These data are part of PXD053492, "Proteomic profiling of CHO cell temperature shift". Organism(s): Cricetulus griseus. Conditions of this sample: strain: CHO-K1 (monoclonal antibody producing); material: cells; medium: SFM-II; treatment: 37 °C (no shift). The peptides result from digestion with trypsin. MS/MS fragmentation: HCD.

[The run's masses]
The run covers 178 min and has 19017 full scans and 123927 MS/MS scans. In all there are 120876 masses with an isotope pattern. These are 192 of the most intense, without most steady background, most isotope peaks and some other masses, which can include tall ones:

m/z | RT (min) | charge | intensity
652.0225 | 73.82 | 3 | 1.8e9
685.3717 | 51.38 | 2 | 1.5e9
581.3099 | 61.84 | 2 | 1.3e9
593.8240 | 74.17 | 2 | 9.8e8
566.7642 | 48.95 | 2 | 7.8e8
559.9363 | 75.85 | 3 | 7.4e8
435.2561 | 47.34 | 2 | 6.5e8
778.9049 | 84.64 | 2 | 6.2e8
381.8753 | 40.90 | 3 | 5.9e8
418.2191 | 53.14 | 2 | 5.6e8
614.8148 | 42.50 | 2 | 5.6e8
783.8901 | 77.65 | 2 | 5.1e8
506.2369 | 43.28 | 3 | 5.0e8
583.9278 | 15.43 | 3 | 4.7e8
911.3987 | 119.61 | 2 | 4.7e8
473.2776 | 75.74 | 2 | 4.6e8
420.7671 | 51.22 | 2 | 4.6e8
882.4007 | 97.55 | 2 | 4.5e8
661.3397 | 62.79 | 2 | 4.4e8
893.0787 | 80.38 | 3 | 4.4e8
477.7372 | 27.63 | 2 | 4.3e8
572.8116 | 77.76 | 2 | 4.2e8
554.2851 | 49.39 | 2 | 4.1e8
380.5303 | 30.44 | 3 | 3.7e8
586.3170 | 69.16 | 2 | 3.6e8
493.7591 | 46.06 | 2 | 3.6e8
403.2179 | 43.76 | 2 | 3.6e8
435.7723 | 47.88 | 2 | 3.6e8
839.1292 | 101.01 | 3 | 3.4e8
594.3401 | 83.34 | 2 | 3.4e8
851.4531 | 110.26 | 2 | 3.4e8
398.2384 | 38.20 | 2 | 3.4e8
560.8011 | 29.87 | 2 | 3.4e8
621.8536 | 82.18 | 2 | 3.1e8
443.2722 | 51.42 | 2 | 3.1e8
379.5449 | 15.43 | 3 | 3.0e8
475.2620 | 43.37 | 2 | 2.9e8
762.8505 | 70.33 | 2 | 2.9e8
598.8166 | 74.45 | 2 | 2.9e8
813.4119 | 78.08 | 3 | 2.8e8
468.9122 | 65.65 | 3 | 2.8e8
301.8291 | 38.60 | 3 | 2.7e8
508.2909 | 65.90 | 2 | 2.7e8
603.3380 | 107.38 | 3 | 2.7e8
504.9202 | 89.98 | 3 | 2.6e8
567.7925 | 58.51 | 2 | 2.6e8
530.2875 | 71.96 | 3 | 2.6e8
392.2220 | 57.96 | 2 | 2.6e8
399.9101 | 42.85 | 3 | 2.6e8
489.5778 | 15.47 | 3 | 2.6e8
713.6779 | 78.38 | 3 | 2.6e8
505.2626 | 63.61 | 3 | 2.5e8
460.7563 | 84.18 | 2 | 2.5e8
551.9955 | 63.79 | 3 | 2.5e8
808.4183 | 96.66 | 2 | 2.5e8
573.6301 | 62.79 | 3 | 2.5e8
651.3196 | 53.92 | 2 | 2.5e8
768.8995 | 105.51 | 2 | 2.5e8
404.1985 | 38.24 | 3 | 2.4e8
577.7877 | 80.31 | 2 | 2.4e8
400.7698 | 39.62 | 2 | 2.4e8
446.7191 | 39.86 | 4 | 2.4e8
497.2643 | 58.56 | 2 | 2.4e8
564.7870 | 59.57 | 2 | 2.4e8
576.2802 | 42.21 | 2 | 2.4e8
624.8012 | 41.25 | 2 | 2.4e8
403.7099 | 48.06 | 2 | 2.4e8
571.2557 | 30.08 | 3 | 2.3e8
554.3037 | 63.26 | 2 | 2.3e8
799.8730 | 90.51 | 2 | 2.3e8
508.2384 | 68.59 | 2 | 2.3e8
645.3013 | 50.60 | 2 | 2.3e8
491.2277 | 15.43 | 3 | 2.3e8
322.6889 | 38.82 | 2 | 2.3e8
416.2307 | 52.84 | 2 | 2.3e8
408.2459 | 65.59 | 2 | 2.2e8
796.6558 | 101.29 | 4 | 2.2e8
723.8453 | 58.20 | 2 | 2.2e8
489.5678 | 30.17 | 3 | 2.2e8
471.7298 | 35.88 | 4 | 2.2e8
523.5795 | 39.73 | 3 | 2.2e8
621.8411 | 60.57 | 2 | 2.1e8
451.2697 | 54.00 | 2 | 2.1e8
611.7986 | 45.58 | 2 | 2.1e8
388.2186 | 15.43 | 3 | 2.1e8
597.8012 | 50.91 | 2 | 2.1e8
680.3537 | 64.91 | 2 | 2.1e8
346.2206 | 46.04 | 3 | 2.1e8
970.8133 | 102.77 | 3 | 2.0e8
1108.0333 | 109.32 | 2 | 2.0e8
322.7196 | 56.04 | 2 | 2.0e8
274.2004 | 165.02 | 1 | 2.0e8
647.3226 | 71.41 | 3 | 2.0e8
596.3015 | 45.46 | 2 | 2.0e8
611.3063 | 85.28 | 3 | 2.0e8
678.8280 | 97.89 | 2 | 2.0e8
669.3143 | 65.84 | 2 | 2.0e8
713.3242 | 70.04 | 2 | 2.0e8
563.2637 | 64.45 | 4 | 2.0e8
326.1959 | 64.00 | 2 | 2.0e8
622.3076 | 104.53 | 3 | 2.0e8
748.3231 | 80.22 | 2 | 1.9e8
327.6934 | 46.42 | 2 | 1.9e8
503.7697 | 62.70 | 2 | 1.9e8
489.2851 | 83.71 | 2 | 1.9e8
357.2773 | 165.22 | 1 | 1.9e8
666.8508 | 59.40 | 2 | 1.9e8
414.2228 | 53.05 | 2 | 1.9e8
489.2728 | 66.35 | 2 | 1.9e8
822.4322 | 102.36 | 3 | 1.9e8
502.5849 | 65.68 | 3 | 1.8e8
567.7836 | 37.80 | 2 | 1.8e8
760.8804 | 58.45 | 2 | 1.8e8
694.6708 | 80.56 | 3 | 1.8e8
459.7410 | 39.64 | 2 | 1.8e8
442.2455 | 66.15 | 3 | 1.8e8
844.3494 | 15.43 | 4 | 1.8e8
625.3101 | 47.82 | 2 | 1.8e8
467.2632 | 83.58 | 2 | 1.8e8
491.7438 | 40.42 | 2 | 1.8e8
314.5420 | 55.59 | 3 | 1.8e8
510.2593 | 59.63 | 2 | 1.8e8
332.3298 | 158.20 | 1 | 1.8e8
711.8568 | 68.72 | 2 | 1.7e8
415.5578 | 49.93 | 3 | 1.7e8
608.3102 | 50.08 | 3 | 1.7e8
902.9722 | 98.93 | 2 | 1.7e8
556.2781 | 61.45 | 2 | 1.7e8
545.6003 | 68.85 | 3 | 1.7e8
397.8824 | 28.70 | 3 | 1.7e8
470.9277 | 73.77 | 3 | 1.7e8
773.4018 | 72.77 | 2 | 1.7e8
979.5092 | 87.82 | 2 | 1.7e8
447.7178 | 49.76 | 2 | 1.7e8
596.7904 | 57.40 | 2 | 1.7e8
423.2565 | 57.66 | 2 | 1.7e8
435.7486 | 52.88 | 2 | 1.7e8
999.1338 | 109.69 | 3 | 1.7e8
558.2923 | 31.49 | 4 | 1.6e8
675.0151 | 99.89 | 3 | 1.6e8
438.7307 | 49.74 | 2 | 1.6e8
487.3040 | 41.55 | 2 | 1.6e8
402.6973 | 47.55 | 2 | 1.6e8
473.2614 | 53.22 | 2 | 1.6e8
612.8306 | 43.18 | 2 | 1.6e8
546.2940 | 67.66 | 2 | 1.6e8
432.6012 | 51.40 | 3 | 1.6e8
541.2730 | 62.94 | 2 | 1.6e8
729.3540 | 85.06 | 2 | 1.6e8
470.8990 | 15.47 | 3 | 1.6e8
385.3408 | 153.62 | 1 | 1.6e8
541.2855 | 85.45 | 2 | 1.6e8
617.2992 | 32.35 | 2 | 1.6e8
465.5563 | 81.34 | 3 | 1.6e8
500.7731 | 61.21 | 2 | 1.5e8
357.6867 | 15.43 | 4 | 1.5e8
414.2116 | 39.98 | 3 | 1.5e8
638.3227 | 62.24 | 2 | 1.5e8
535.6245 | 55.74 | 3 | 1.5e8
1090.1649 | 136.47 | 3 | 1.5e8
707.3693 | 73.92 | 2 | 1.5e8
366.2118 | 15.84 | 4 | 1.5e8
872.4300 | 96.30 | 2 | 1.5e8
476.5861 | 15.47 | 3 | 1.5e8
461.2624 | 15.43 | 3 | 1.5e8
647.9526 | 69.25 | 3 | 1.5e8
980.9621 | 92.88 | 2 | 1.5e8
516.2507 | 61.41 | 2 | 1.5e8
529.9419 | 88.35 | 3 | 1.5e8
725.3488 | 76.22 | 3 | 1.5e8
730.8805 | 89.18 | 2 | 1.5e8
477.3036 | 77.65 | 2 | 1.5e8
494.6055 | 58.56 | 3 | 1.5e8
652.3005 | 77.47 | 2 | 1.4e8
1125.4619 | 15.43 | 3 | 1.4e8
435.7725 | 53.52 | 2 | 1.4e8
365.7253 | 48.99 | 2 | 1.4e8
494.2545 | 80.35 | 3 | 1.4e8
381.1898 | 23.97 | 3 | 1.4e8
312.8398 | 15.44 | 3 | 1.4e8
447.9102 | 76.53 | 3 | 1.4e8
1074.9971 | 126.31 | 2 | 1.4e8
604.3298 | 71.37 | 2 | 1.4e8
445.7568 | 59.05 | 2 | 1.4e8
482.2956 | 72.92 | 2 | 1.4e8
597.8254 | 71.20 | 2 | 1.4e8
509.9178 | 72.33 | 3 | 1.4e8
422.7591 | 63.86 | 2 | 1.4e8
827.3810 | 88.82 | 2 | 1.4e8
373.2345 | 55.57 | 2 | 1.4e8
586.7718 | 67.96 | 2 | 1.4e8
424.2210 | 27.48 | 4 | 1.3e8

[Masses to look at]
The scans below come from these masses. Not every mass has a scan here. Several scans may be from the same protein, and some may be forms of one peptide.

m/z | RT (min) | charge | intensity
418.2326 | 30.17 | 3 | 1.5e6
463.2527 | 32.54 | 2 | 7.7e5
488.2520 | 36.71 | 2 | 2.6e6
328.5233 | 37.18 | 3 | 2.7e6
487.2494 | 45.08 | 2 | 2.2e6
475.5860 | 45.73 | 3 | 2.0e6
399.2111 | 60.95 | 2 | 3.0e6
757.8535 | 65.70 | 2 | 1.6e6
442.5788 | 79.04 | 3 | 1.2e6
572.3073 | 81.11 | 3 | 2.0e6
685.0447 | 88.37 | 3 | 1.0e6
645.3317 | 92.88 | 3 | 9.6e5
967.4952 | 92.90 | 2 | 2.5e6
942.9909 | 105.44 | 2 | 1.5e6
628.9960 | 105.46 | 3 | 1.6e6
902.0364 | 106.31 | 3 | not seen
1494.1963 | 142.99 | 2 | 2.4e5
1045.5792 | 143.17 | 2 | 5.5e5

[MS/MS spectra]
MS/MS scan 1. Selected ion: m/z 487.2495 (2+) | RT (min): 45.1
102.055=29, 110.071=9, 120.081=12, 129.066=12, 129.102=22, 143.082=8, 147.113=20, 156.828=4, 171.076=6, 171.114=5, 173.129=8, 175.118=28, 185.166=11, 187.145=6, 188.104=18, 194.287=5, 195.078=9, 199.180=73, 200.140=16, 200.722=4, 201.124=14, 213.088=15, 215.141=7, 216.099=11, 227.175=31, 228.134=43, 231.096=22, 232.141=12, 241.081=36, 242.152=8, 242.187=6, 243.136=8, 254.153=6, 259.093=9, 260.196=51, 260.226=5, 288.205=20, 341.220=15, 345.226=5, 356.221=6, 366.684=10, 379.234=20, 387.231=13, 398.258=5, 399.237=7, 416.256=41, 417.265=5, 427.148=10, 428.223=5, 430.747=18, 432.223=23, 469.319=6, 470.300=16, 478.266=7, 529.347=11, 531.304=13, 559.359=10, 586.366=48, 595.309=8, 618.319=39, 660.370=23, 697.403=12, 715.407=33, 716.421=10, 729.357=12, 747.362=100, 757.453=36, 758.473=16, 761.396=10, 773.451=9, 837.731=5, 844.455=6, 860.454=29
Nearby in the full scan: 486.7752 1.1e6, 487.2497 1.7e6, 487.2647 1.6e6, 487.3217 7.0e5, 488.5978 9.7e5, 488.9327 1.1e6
Sequences that fit:
* EEEGIQLR - 0.70
* EEEGLQLR - 0.30
The sequence fits with Ile and with Leu.
Protein: Importin subunit alpha (Kpna6, G3H951)
Annotation (best match): 586.366: y5 | 416.256: y3 | 241.081: b2-18 | 715.407: y6 | 102.055: a1 | 175.118: y1 | 231.096: a2 | 288.205: y2 | 697.403: y6-18 | 529.347: y4 | 427.148: b4-18 | 259.093: b2 | 399.237: y3-17 | 844.455: y7

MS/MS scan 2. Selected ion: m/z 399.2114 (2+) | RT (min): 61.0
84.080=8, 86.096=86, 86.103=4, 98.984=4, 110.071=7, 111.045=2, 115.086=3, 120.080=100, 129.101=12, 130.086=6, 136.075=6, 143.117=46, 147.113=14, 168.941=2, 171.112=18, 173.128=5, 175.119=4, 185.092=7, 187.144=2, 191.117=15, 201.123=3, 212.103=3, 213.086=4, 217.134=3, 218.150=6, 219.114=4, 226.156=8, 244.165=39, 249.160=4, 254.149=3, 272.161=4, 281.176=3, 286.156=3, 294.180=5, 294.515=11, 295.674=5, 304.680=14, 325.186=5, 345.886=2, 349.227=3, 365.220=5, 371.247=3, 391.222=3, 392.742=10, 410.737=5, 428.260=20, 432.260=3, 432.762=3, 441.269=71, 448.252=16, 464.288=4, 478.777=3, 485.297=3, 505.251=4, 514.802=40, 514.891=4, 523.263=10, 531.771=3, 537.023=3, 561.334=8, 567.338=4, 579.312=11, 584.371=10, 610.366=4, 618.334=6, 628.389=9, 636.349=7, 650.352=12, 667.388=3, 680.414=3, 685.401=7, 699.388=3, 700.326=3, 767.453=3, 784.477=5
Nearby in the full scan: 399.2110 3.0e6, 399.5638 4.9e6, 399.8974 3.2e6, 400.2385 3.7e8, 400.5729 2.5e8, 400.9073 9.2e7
Sequences that fit:
* FADVFAK - 0.99
Protein: Alpha-methylacyl-CoA racemase (LOC100758278, A0A3L7I507)
Annotation: 120.080: imm(F) | 191.117: a2 | 147.113: y1 | 650.352: y6 | 129.101: y1-18 | 579.312: y5 | 84.080: imm(K-17) | 218.150: y2 | 130.086: y1-17 | 365.220: y3 | 219.114: b2 | 464.288: y4 | 201.123: y2-17

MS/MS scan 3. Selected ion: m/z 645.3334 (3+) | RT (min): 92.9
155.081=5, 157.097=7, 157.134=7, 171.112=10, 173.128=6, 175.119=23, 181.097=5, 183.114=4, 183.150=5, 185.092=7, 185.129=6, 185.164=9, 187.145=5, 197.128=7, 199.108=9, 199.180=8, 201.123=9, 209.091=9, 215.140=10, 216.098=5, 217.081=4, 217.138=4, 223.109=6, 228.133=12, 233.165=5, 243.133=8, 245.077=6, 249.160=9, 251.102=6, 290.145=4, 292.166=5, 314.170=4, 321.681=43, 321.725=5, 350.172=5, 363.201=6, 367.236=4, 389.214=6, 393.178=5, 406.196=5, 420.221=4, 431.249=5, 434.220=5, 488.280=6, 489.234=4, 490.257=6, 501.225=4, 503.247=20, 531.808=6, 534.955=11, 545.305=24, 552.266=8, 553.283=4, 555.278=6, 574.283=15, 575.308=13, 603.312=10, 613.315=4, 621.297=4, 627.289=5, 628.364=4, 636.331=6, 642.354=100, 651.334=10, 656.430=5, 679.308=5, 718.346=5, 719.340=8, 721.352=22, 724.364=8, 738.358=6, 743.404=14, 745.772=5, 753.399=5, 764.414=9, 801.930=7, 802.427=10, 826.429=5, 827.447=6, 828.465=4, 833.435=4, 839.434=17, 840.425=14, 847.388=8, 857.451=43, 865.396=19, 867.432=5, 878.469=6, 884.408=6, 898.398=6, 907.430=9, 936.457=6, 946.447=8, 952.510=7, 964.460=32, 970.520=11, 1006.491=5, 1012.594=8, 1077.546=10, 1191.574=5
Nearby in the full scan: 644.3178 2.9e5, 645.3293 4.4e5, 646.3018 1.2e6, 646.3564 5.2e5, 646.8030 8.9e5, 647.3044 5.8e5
Sequences that fit:
* EPSPPIDEVINTPGVVDR - 0.99
Protein: Importin subunit alpha (Kpna6, G3H951)
Annotation: 642.354: y6 | 321.681: y6^2 | 857.451: y8 | 964.460: b9 | 545.305: y5 | 175.119: y1 | 865.396: b8 | 839.434: y8-18 | 840.425: y8-17 | 743.404: y7 | 228.133: internal-IN | 970.520: y9 | 802.427: y15-17^2 | 651.334: internal-PPIDEV | 1077.546: b10 | 603.312: b6-18 | 199.108: a2 | 209.091: b2-18 | 847.388: b8-18 | 552.266: internal-PPIDE | 946.447: b9-18 | 185.092: internal-PS | 952.510: y9-18 | 801.930: y15-18^2 | 157.097: internal-GV | 488.280: y4 | 245.077: internal-DE | 389.214: y3 | 363.201: y7-18^2 | 1191.574: b11 | 155.081: internal-PG | 753.399: y14-18^2 | 718.346: b7-18 | 216.098: internal-NT | 393.178: b4-18 | 420.221: y8-18^2 | 314.170: internal-VVD | 217.081: internal-DE-28 | 290.145: y2

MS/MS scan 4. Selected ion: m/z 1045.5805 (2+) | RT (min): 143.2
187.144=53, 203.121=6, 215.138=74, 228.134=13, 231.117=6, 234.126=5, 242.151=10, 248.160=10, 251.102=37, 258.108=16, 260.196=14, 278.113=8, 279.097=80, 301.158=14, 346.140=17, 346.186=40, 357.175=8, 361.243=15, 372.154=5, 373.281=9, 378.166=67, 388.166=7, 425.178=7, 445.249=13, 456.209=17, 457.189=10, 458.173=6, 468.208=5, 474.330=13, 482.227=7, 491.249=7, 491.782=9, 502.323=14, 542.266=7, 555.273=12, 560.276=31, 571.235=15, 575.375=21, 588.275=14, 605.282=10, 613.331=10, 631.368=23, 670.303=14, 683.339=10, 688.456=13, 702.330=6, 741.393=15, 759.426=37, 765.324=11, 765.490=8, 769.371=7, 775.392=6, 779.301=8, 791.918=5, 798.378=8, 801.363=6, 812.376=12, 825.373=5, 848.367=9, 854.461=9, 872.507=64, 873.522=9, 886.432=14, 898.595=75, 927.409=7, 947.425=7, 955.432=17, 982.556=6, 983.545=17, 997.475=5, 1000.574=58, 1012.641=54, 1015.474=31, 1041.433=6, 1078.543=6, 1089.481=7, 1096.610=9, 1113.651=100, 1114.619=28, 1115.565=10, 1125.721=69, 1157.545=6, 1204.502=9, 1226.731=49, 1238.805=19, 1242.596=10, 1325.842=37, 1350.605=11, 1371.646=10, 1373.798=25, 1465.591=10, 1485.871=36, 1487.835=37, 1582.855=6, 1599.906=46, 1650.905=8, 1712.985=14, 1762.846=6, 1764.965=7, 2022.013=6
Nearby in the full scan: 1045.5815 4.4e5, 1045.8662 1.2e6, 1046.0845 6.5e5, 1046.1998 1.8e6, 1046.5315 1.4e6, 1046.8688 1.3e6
Sequences that fit:
* DYVLNC(+57.02)SILNPLLTLLTK - 0.99
Protein: Importin subunit alpha (Kpna6, G3H951)
Annotation: 279.097: b2 | 898.595: y8 | 1125.721: y10 | 378.166: b3 | 1012.641: y9 | 1599.906: y14 | 251.102: a2 | 1325.842: y12 | 1485.871: y13 | 575.375: y5 | 1238.805: y11 | 361.243: y3 | 588.275: b5-17 | 1712.985: y15 | 688.456: y6 | 474.330: y4 | 765.324: b6 | 248.160: y2 | 605.282: b5 | 947.425: b8-18 | 491.249: b4 | 388.166: internal-LNC(+57.02)

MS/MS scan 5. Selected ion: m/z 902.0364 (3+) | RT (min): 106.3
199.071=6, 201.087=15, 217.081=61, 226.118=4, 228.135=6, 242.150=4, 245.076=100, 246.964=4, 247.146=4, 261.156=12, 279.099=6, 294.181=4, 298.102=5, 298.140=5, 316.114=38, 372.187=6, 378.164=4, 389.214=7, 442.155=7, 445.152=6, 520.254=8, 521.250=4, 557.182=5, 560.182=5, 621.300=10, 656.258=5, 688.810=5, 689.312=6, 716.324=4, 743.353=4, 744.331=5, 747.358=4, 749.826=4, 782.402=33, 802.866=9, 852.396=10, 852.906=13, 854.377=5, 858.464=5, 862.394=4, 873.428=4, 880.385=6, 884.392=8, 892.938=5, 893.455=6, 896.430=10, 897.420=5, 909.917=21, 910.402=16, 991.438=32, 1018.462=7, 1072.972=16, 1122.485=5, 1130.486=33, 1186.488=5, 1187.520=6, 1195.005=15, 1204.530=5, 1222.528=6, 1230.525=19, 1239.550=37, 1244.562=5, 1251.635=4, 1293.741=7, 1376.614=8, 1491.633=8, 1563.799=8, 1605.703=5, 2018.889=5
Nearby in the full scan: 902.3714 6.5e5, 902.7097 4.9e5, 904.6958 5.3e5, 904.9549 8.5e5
Sequences that fit:
* DEAEDYYDVIDHPMDFQTMQNK - 0.90
Protein: Tyrosine-protein kinase BAZ1B (Baz1b, A0A8C2QBZ6)
Annotation: 245.076: b2 | 217.081: a2 | 316.114: b3 | 1239.550: y10 | 1130.486: y18^2 | 991.438: y16^2 | 909.917: y15^2 | 1230.525: y20^2 | 1072.972: y17^2 | 1195.005: y19^2 | 201.087: internal-EA | 261.156: y2 | 852.396: y14^2 | 621.300: y5 | 896.430: y7 | 802.866: y13^2 | 1491.633: y12 | 1376.614: y11 | 520.254: y4 | 389.214: y3 | 445.152: b4 | 372.187: y3-17 | 689.312: y11^2 isotope | 279.099: internal-DY | 1222.528: y10-17 | 560.182: b5 | 688.810: y11^2 | 1186.488: y19-17^2 | 298.102: b3-18 | 378.164: internal-YDV

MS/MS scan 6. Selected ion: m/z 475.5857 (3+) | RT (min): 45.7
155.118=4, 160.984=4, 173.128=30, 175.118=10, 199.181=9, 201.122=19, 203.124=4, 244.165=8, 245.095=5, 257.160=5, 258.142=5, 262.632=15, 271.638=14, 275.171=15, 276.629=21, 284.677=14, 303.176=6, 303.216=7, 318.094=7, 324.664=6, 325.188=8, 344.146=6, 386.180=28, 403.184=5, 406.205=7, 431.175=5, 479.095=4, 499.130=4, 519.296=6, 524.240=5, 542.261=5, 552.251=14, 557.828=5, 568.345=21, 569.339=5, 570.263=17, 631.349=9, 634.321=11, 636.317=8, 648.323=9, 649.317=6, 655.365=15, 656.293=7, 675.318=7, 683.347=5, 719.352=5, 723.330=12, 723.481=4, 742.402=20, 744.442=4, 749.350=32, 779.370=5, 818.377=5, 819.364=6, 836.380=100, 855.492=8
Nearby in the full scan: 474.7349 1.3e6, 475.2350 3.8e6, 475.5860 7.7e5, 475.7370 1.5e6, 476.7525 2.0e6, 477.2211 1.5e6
Sequences that fit:
* RDNPSLSSPLNPK - 0.99
Protein: Tyrosine-protein kinase BAZ1B (Baz1b, A0A8C2QBZ6)
Annotation: 386.180: b3 | 568.345: y5 | 276.629: b5-18^2 | 742.402: y7 | 570.263: b5 | 655.365: y6 | 284.677: y5^2 | 552.251: b5-18 | 325.188: internal-PLN | 244.165: y2 | 855.492: y8 | 683.347: b6
Probable second peptide in the scan: ISDDLMQK [z=2] - 201.122: b2 | 275.171: y2 | 431.175: b4 | 519.296: y4 | 634.321: y5 | 749.350: y6 | 836.380: y7

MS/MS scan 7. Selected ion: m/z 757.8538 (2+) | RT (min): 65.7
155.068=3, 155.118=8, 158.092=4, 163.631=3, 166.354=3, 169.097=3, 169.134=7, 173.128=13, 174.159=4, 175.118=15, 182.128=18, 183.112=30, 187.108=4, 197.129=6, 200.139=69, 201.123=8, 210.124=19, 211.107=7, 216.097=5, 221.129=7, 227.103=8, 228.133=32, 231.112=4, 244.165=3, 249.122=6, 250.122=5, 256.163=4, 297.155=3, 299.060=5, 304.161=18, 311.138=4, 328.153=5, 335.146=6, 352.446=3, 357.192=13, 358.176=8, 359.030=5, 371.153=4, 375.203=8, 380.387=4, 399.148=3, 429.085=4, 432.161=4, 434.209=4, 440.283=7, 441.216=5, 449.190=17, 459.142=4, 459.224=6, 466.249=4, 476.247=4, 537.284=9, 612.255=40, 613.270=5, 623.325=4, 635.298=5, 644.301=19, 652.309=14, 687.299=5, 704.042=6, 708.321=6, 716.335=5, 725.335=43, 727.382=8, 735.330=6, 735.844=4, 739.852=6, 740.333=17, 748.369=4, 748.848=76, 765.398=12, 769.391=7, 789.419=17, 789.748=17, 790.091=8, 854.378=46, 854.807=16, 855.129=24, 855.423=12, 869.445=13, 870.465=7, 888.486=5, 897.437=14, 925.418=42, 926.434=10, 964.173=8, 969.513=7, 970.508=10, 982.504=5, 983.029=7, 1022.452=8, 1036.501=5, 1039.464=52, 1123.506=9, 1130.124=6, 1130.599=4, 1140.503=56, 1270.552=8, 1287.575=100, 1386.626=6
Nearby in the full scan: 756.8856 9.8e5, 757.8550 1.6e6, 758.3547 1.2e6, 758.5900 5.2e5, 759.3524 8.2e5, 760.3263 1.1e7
Sequences that fit:
* QVFTNAELYNC(+57.02)R - 0.99
Protein: Tyrosine-protein kinase BAZ1B (Baz1b, A0A8C2QBZ6)
Annotation: 1287.575: y10 | 748.848: precursor-18^2 | 200.139: a2 | 1140.503: y9 | 1039.464: y8 | 854.378: y6 | 725.335: y5 | 925.418: y7 | 612.255: y4 | 228.133: b2 | 210.124: b2-18 | 644.301: y10^2 | 449.190: y3 | 175.118: y1 | 357.192: b3-18 | 1270.552: y10-17 | 375.203: b3 | 358.176: b3-17 | 211.107: b2-17 | 221.129: internal-FT-28 | 708.321: y5-17 | 249.122: internal-FT | 1386.626: y11 | 335.146: y2 | 459.224: b4-17 | 216.097: internal-TN | 432.161: y3-17 | 476.247: b4 | 158.092: y1-17 | 231.112: internal-FT-18

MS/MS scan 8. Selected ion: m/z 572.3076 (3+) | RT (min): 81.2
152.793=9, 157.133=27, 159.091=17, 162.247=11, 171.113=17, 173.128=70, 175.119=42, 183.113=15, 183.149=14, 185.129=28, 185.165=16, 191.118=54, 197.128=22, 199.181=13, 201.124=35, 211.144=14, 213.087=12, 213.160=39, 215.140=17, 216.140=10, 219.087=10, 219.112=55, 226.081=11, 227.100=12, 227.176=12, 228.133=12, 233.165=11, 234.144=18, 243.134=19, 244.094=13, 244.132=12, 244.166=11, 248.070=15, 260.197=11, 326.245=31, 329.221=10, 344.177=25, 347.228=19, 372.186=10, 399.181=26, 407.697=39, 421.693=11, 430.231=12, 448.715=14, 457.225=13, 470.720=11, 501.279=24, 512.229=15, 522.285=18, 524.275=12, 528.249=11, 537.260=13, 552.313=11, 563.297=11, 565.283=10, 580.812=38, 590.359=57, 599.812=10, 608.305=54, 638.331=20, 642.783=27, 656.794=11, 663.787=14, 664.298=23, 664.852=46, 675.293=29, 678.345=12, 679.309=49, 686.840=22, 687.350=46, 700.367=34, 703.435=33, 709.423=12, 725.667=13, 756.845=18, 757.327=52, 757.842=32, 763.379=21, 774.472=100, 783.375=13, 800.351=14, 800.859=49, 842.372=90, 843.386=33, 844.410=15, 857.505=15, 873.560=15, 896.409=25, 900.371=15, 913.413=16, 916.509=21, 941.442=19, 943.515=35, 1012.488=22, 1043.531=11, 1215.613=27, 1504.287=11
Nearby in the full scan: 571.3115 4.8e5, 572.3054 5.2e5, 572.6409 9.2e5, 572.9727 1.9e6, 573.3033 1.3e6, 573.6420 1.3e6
Sequences that fit:
* AAGHDINYVALSGVLSK - 0.99
Protein: Alpha-methylacyl-CoA racemase (LOC100758278, A0A3L7I507)
Annotation: 774.472: y8 | 842.372: b8 | 590.359: y6 | 679.309: b7 | 703.435: y7 | 1012.488: b10 | 941.442: b9 | 347.228: y3 | 234.144: y2 | 215.140: y4-17^2 | 563.297: b11^2 | 421.693: b8^2 | 565.283: b6 | 329.221: y3-18

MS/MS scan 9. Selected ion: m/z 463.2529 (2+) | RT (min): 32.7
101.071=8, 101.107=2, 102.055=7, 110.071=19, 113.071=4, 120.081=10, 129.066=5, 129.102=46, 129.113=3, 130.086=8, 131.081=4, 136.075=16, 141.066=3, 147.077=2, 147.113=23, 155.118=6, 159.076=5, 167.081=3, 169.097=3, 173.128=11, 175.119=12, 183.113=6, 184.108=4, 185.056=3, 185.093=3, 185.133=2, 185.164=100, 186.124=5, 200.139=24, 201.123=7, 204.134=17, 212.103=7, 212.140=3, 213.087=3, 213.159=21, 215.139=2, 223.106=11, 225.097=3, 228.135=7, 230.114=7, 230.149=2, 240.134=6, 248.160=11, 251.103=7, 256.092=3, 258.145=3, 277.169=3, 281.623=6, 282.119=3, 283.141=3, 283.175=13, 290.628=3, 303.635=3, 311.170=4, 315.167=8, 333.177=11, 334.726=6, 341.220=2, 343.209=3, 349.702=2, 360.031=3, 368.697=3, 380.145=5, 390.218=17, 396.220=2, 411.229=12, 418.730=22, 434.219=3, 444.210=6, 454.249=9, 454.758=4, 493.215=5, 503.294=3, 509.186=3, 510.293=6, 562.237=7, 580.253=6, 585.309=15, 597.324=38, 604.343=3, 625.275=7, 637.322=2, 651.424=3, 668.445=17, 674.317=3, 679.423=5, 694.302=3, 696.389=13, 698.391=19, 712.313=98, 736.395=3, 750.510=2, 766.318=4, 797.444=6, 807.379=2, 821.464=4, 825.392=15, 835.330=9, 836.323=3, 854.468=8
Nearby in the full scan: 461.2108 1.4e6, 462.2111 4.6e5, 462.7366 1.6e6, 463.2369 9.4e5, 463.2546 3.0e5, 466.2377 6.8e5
Sequences that fit:
* AGTVSVYTK - 0.99
Protein: NAD(P) transhydrogenase, mitochondrial (LOC100766566, A0A8C2MVI4)
Annotation: 129.102: y1-18 | 597.324: y5 | 147.113: y1 | 418.730: y8-18^2 | 390.218: y7-18^2 | 136.075: imm(Y) | 696.389: y6 | 411.229: y3 | 248.160: y2 | 454.249: precursor-18^2 | 130.086: y1-17 | 101.071: a2 | 854.468: y8 | 212.103: b3-18 | 230.114: b3 | 240.134: internal-GTV-18 | 510.293: y4 | 797.444: y7 | 129.066: b2 | 311.170: b4-18 | 258.145: internal-GTV | 101.107: imm(K) | 230.149: y2-18

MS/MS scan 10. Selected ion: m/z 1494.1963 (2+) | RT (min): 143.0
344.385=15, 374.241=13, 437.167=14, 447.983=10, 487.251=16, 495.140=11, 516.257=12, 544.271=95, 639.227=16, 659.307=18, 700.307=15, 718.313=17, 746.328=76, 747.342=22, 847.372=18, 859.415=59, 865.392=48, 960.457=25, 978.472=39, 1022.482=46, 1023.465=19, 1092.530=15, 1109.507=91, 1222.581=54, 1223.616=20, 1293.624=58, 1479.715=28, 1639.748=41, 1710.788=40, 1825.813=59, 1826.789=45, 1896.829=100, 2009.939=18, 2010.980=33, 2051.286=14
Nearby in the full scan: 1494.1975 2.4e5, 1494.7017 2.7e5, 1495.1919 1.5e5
Sequences that fit:
* LLFSSDSDLLADAC(+57.02)WALSYLSDGPNEK - 0.99
Protein: Importin subunit alpha (Kpna6, G3H951)
Annotation: 1896.829: y17 | 544.271: y5 | 1109.507: y10 | 746.328: y7 | 1825.813: y16 | 859.415: y8 | 1293.624: y12 | 1222.581: y11 | 865.392: b8 | 1022.482: y9 | 1639.748: y14 | 1710.788: y15 | 978.472: b9 | 1479.715: y13 | 960.457: b9-18 | 2009.939: y18 | 659.307: y6 | 847.372: b8-18 | 487.251: y4 | 437.167: internal-FSSD | 374.241: b3

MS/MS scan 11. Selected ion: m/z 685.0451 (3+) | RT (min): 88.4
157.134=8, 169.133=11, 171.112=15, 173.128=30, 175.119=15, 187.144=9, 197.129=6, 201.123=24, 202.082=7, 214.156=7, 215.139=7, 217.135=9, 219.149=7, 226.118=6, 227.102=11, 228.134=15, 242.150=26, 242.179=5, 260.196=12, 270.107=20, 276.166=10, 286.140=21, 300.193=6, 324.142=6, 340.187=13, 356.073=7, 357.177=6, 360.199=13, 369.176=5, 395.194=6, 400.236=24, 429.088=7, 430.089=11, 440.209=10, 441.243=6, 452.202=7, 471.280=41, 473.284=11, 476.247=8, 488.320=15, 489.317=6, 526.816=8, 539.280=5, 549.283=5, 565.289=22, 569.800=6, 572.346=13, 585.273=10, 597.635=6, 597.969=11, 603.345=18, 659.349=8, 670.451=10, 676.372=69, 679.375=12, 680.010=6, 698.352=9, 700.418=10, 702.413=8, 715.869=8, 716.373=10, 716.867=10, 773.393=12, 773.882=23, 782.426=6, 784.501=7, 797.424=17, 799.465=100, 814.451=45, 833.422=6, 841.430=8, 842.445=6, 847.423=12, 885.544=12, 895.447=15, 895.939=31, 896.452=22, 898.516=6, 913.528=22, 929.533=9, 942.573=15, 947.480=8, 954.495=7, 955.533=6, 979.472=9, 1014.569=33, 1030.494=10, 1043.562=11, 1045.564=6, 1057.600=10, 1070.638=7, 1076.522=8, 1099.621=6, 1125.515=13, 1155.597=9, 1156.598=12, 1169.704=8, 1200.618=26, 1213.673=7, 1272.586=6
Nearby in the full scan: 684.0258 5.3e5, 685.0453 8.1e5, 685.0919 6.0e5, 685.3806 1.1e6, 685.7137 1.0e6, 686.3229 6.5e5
Sequences that fit:
* LQNEDKIISNVPVDSLIR - 0.99
Protein: Tyrosine-protein kinase BAZ1B (Baz1b, A0A8C2QBZ6)
Annotation: 799.465: y7 | 242.150: b2 | 400.236: y7^2 | 603.345: y5 | 488.320: y4 | 175.119: y1 | 1156.598: b10 isotope | 679.375: precursor-17^3 | 1155.597: b10 | 702.413: y6 | 214.156: a2

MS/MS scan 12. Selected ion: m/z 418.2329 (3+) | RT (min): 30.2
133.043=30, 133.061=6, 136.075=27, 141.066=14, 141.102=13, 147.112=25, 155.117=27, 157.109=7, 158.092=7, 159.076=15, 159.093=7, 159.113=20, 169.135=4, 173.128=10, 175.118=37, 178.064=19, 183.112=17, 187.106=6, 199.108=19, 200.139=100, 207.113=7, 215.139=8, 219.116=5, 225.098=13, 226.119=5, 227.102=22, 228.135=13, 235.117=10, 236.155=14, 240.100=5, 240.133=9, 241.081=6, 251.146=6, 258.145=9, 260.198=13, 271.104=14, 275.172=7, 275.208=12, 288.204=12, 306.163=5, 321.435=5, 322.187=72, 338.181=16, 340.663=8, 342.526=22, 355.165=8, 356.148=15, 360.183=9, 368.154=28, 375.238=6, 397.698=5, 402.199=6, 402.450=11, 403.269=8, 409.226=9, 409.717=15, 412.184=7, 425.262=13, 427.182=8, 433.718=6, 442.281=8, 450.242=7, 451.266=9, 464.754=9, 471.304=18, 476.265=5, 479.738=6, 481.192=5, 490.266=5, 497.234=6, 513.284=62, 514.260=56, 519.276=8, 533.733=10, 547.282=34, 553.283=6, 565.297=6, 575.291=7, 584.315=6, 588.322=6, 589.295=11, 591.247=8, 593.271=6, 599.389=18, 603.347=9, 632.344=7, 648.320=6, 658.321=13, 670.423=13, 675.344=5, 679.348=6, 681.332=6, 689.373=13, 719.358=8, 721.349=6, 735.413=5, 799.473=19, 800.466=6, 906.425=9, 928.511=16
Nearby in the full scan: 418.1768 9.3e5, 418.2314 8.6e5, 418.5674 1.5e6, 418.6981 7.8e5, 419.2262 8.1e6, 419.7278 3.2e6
Sequences that fit:
* NIPEEAPVKQK - 0.99
Protein: NAD(P) transhydrogenase, mitochondrial (LOC100766566, A0A8C2MVI4)
Annotation: 200.139: a2 | 513.284: y9^2 | 147.112: y1 | 342.526: y9^3 | 799.473: y7 | 599.389: y5 | 928.511: y8 | 356.148: internal-PEE | 228.135: b2 | 670.423: y6 | 258.145: y2-17 | 464.754: y8^2 | 403.269: y3 | 427.182: internal-PEEA | 275.172: y2
Probable second peptide in the scan: ADC(+57.02)GC(+57.02)TYHLR [z=3] - 175.118: y1 | 288.204: y2 | 425.262: y3 | 588.322: y4 | 689.373: y5 | 906.425: y7

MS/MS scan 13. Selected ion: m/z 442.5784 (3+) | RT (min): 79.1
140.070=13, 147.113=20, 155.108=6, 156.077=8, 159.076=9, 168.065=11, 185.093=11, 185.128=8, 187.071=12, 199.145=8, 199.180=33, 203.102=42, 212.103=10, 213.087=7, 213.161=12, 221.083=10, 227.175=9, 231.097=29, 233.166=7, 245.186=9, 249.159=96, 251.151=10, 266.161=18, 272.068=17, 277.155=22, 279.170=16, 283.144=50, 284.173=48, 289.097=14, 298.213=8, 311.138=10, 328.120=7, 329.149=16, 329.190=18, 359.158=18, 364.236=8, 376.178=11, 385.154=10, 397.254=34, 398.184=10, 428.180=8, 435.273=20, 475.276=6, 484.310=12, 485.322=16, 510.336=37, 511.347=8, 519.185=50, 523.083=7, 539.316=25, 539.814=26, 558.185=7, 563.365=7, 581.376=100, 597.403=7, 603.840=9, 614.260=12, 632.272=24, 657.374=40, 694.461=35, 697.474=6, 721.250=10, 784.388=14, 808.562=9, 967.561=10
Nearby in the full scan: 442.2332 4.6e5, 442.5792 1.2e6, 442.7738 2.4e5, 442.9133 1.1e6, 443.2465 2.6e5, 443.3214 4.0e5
Sequences that fit:
* TEQC(+57.02)LLALLHK - 0.99
Protein: Tyrosine-protein kinase BAZ1B (Baz1b, A0A8C2QBZ6)
Annotation: 581.376: y5 | 519.185: b4 | 284.173: y2 | 203.102: a2 | 510.336: y4 | 694.461: y6 | 397.254: y3 | 199.180: internal-LL-28 | 231.097: b2 | 539.814: y9-17^2 | 632.272: b5 | 147.113: y1 | 435.273: internal-ALLH | 266.161: y2-18 | 359.158: b3 | 289.097: internal-QC(+57.02) | 614.260: b5-18 | 967.561: y8 | 251.151: internal-LH | 603.840: y10-18^2 | 227.175: internal-LL | 298.213: internal-LLA | 364.236: internal-LLH | 185.128: internal-LA | 213.087: b2-18

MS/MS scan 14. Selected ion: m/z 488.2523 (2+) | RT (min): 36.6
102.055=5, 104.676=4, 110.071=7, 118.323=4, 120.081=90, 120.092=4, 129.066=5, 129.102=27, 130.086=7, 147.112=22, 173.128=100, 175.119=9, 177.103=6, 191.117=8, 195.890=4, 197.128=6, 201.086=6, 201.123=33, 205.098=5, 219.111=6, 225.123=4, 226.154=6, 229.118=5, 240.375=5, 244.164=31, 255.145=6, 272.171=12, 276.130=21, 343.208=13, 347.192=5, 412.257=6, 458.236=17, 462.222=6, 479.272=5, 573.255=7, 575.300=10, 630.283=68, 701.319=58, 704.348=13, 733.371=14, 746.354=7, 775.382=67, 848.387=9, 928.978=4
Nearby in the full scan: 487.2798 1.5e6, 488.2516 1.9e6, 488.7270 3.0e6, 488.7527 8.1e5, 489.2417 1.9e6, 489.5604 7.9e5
Sequences that fit:
* TVAELDAEK - 0.99
Protein: NAD(P) transhydrogenase, mitochondrial (LOC100766566, A0A8C2MVI4)
Annotation: 173.128: a2 | 775.382: y7 | 201.123: b2 | 244.164: a3 | 129.102: y1-18 | 147.112: y1 | 704.348: y6 | 575.300: y5 | 130.086: y1-17 | 462.222: y4 | 347.192: y3 | 102.055: imm(E)

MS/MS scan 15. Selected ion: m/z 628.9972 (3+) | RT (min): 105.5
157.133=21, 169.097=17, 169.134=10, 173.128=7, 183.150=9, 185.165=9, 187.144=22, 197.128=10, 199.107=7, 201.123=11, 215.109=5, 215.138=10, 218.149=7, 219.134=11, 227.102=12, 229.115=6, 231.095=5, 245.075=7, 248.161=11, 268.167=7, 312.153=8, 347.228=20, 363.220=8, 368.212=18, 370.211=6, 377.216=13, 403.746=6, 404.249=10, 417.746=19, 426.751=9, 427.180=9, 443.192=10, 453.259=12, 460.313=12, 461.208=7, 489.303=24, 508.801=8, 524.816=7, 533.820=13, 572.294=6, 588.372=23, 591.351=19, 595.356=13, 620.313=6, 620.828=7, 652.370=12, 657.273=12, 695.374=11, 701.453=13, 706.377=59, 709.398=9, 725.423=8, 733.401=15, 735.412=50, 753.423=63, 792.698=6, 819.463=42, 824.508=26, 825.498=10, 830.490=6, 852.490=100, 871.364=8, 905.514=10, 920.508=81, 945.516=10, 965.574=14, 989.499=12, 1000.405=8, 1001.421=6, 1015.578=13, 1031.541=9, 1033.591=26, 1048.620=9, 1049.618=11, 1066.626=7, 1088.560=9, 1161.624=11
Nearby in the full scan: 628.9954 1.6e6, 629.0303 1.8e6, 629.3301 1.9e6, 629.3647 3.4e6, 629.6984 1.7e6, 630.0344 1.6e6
Sequences that fit:
* ALPVDDTEVDELVLQTK - 0.90
Protein: Tyrosine-protein kinase BAZ1B (Baz1b, A0A8C2QBZ6)
Annotation: 489.303: y4 | 588.372: y5 | 157.133: a2 | 701.453: y6 | 248.161: y2 | 945.516: y8 | 830.490: y7
Probable second peptide in the scan: VRIPEGTVLTLDMLTVK [z=3] - 347.228: y3 | 460.313: y4 | 591.351: y5 | 595.356: b5 | 706.377: y6 | 753.423: b7 | 819.463: y7 | 852.490: b8 | 920.508: y8 | 965.574: b9 | 1033.591: y9 | 1066.626: b10

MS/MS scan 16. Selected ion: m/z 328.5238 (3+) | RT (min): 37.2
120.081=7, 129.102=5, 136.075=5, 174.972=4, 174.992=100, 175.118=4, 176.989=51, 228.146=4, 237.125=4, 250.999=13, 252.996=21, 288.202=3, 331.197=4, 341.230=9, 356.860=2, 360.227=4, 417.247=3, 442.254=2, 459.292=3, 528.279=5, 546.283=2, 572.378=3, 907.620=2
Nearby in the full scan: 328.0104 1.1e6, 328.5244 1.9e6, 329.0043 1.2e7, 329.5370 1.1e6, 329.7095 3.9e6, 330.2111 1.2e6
Sequences that fit:
* ARLPEELR - 0.90
Protein: Tyrosine-protein kinase BAZ1B (Baz1b, A0A8C2QBZ6)
Annotation: 341.230: b3 | 528.279: y4-18 | 175.118: y1 | 228.146: b2 | 417.247: y3 | 288.202: y2 | 546.283: y4

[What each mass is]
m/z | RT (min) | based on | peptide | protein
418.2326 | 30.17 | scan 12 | NIPEEAPVKQK | NAD(P) transhydrogenase, mitochondrial (A0A8C2MVI4)
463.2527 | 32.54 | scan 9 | AGTVSVYTK | NAD(P) transhydrogenase, mitochondrial (A0A8C2MVI4)
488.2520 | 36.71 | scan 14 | TVAELDAEK | NAD(P) transhydrogenase, mitochondrial (A0A8C2MVI4)
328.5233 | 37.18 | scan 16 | ARLPEELR | Baz1b
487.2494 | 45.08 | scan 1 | EEEGIQLR (I or L uncertain) | Kpna6
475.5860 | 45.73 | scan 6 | RDNPSLSSPLNPK | Baz1b
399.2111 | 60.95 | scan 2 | FADVFAK | Alpha-methylacyl-CoA racemase (A0A3L7I507)
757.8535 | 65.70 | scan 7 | QVFTNAELYNC(+57.02)R | Baz1b
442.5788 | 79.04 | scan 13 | TEQC(+57.02)LLALLHK | Baz1b
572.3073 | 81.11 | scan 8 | AAGHDINYVALSGVLSK | Alpha-methylacyl-CoA racemase (A0A3L7I507)
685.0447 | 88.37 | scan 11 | LQNEDKIISNVPVDSLIR | Baz1b
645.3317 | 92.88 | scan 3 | EPSPPIDEVINTPGVVDR | Kpna6
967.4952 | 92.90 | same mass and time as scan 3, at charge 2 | EPSPPIDEVINTPGVVDR | Kpna6
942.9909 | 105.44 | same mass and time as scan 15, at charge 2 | ALPVDDTEVDELVLQTK | Baz1b
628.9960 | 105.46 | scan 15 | ALPVDDTEVDELVLQTK | Baz1b
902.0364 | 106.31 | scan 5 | DEAEDYYDVIDHPMDFQTMQNK | Baz1b
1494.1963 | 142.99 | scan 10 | LLFSSDSDLLADAC(+57.02)WALSYLSDGPNEK | Kpna6
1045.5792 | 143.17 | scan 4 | DYVLNC(+57.02)SILNPLLTLLTK | Kpna6

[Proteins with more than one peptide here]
- Scans 1, 3, 4 and 10: 4 peptides of Importin subunit alpha (Kpna6, G3H951). These scans cover residues 32-39, 111-128, 203-220 and 260-286 of its 536 residues.
- Scans 2 and 8: 2 peptides of Alpha-methylacyl-CoA racemase (LOC100758278, A0A3L7I507). These scans cover residues 119-135 and 271-277 of its 382 residues.
- Scans 5, 6, 7, 11, 13, 15 and 16: 7 peptides of Tyrosine-protein kinase BAZ1B (Baz1b, A0A8C2QBZ6). These scans cover residues 226-243, 323-335, 511-518, 1316-1332, 1368-1389, 1407-1418 and 1429-1439 of its 1480 residues.
- Scans 9, 12 and 14: 3 peptides of NAD(P) transhydrogenase, mitochondrial (LOC100766566, A0A8C2MVI4). These scans cover residues 443-471 of its 1086 residues.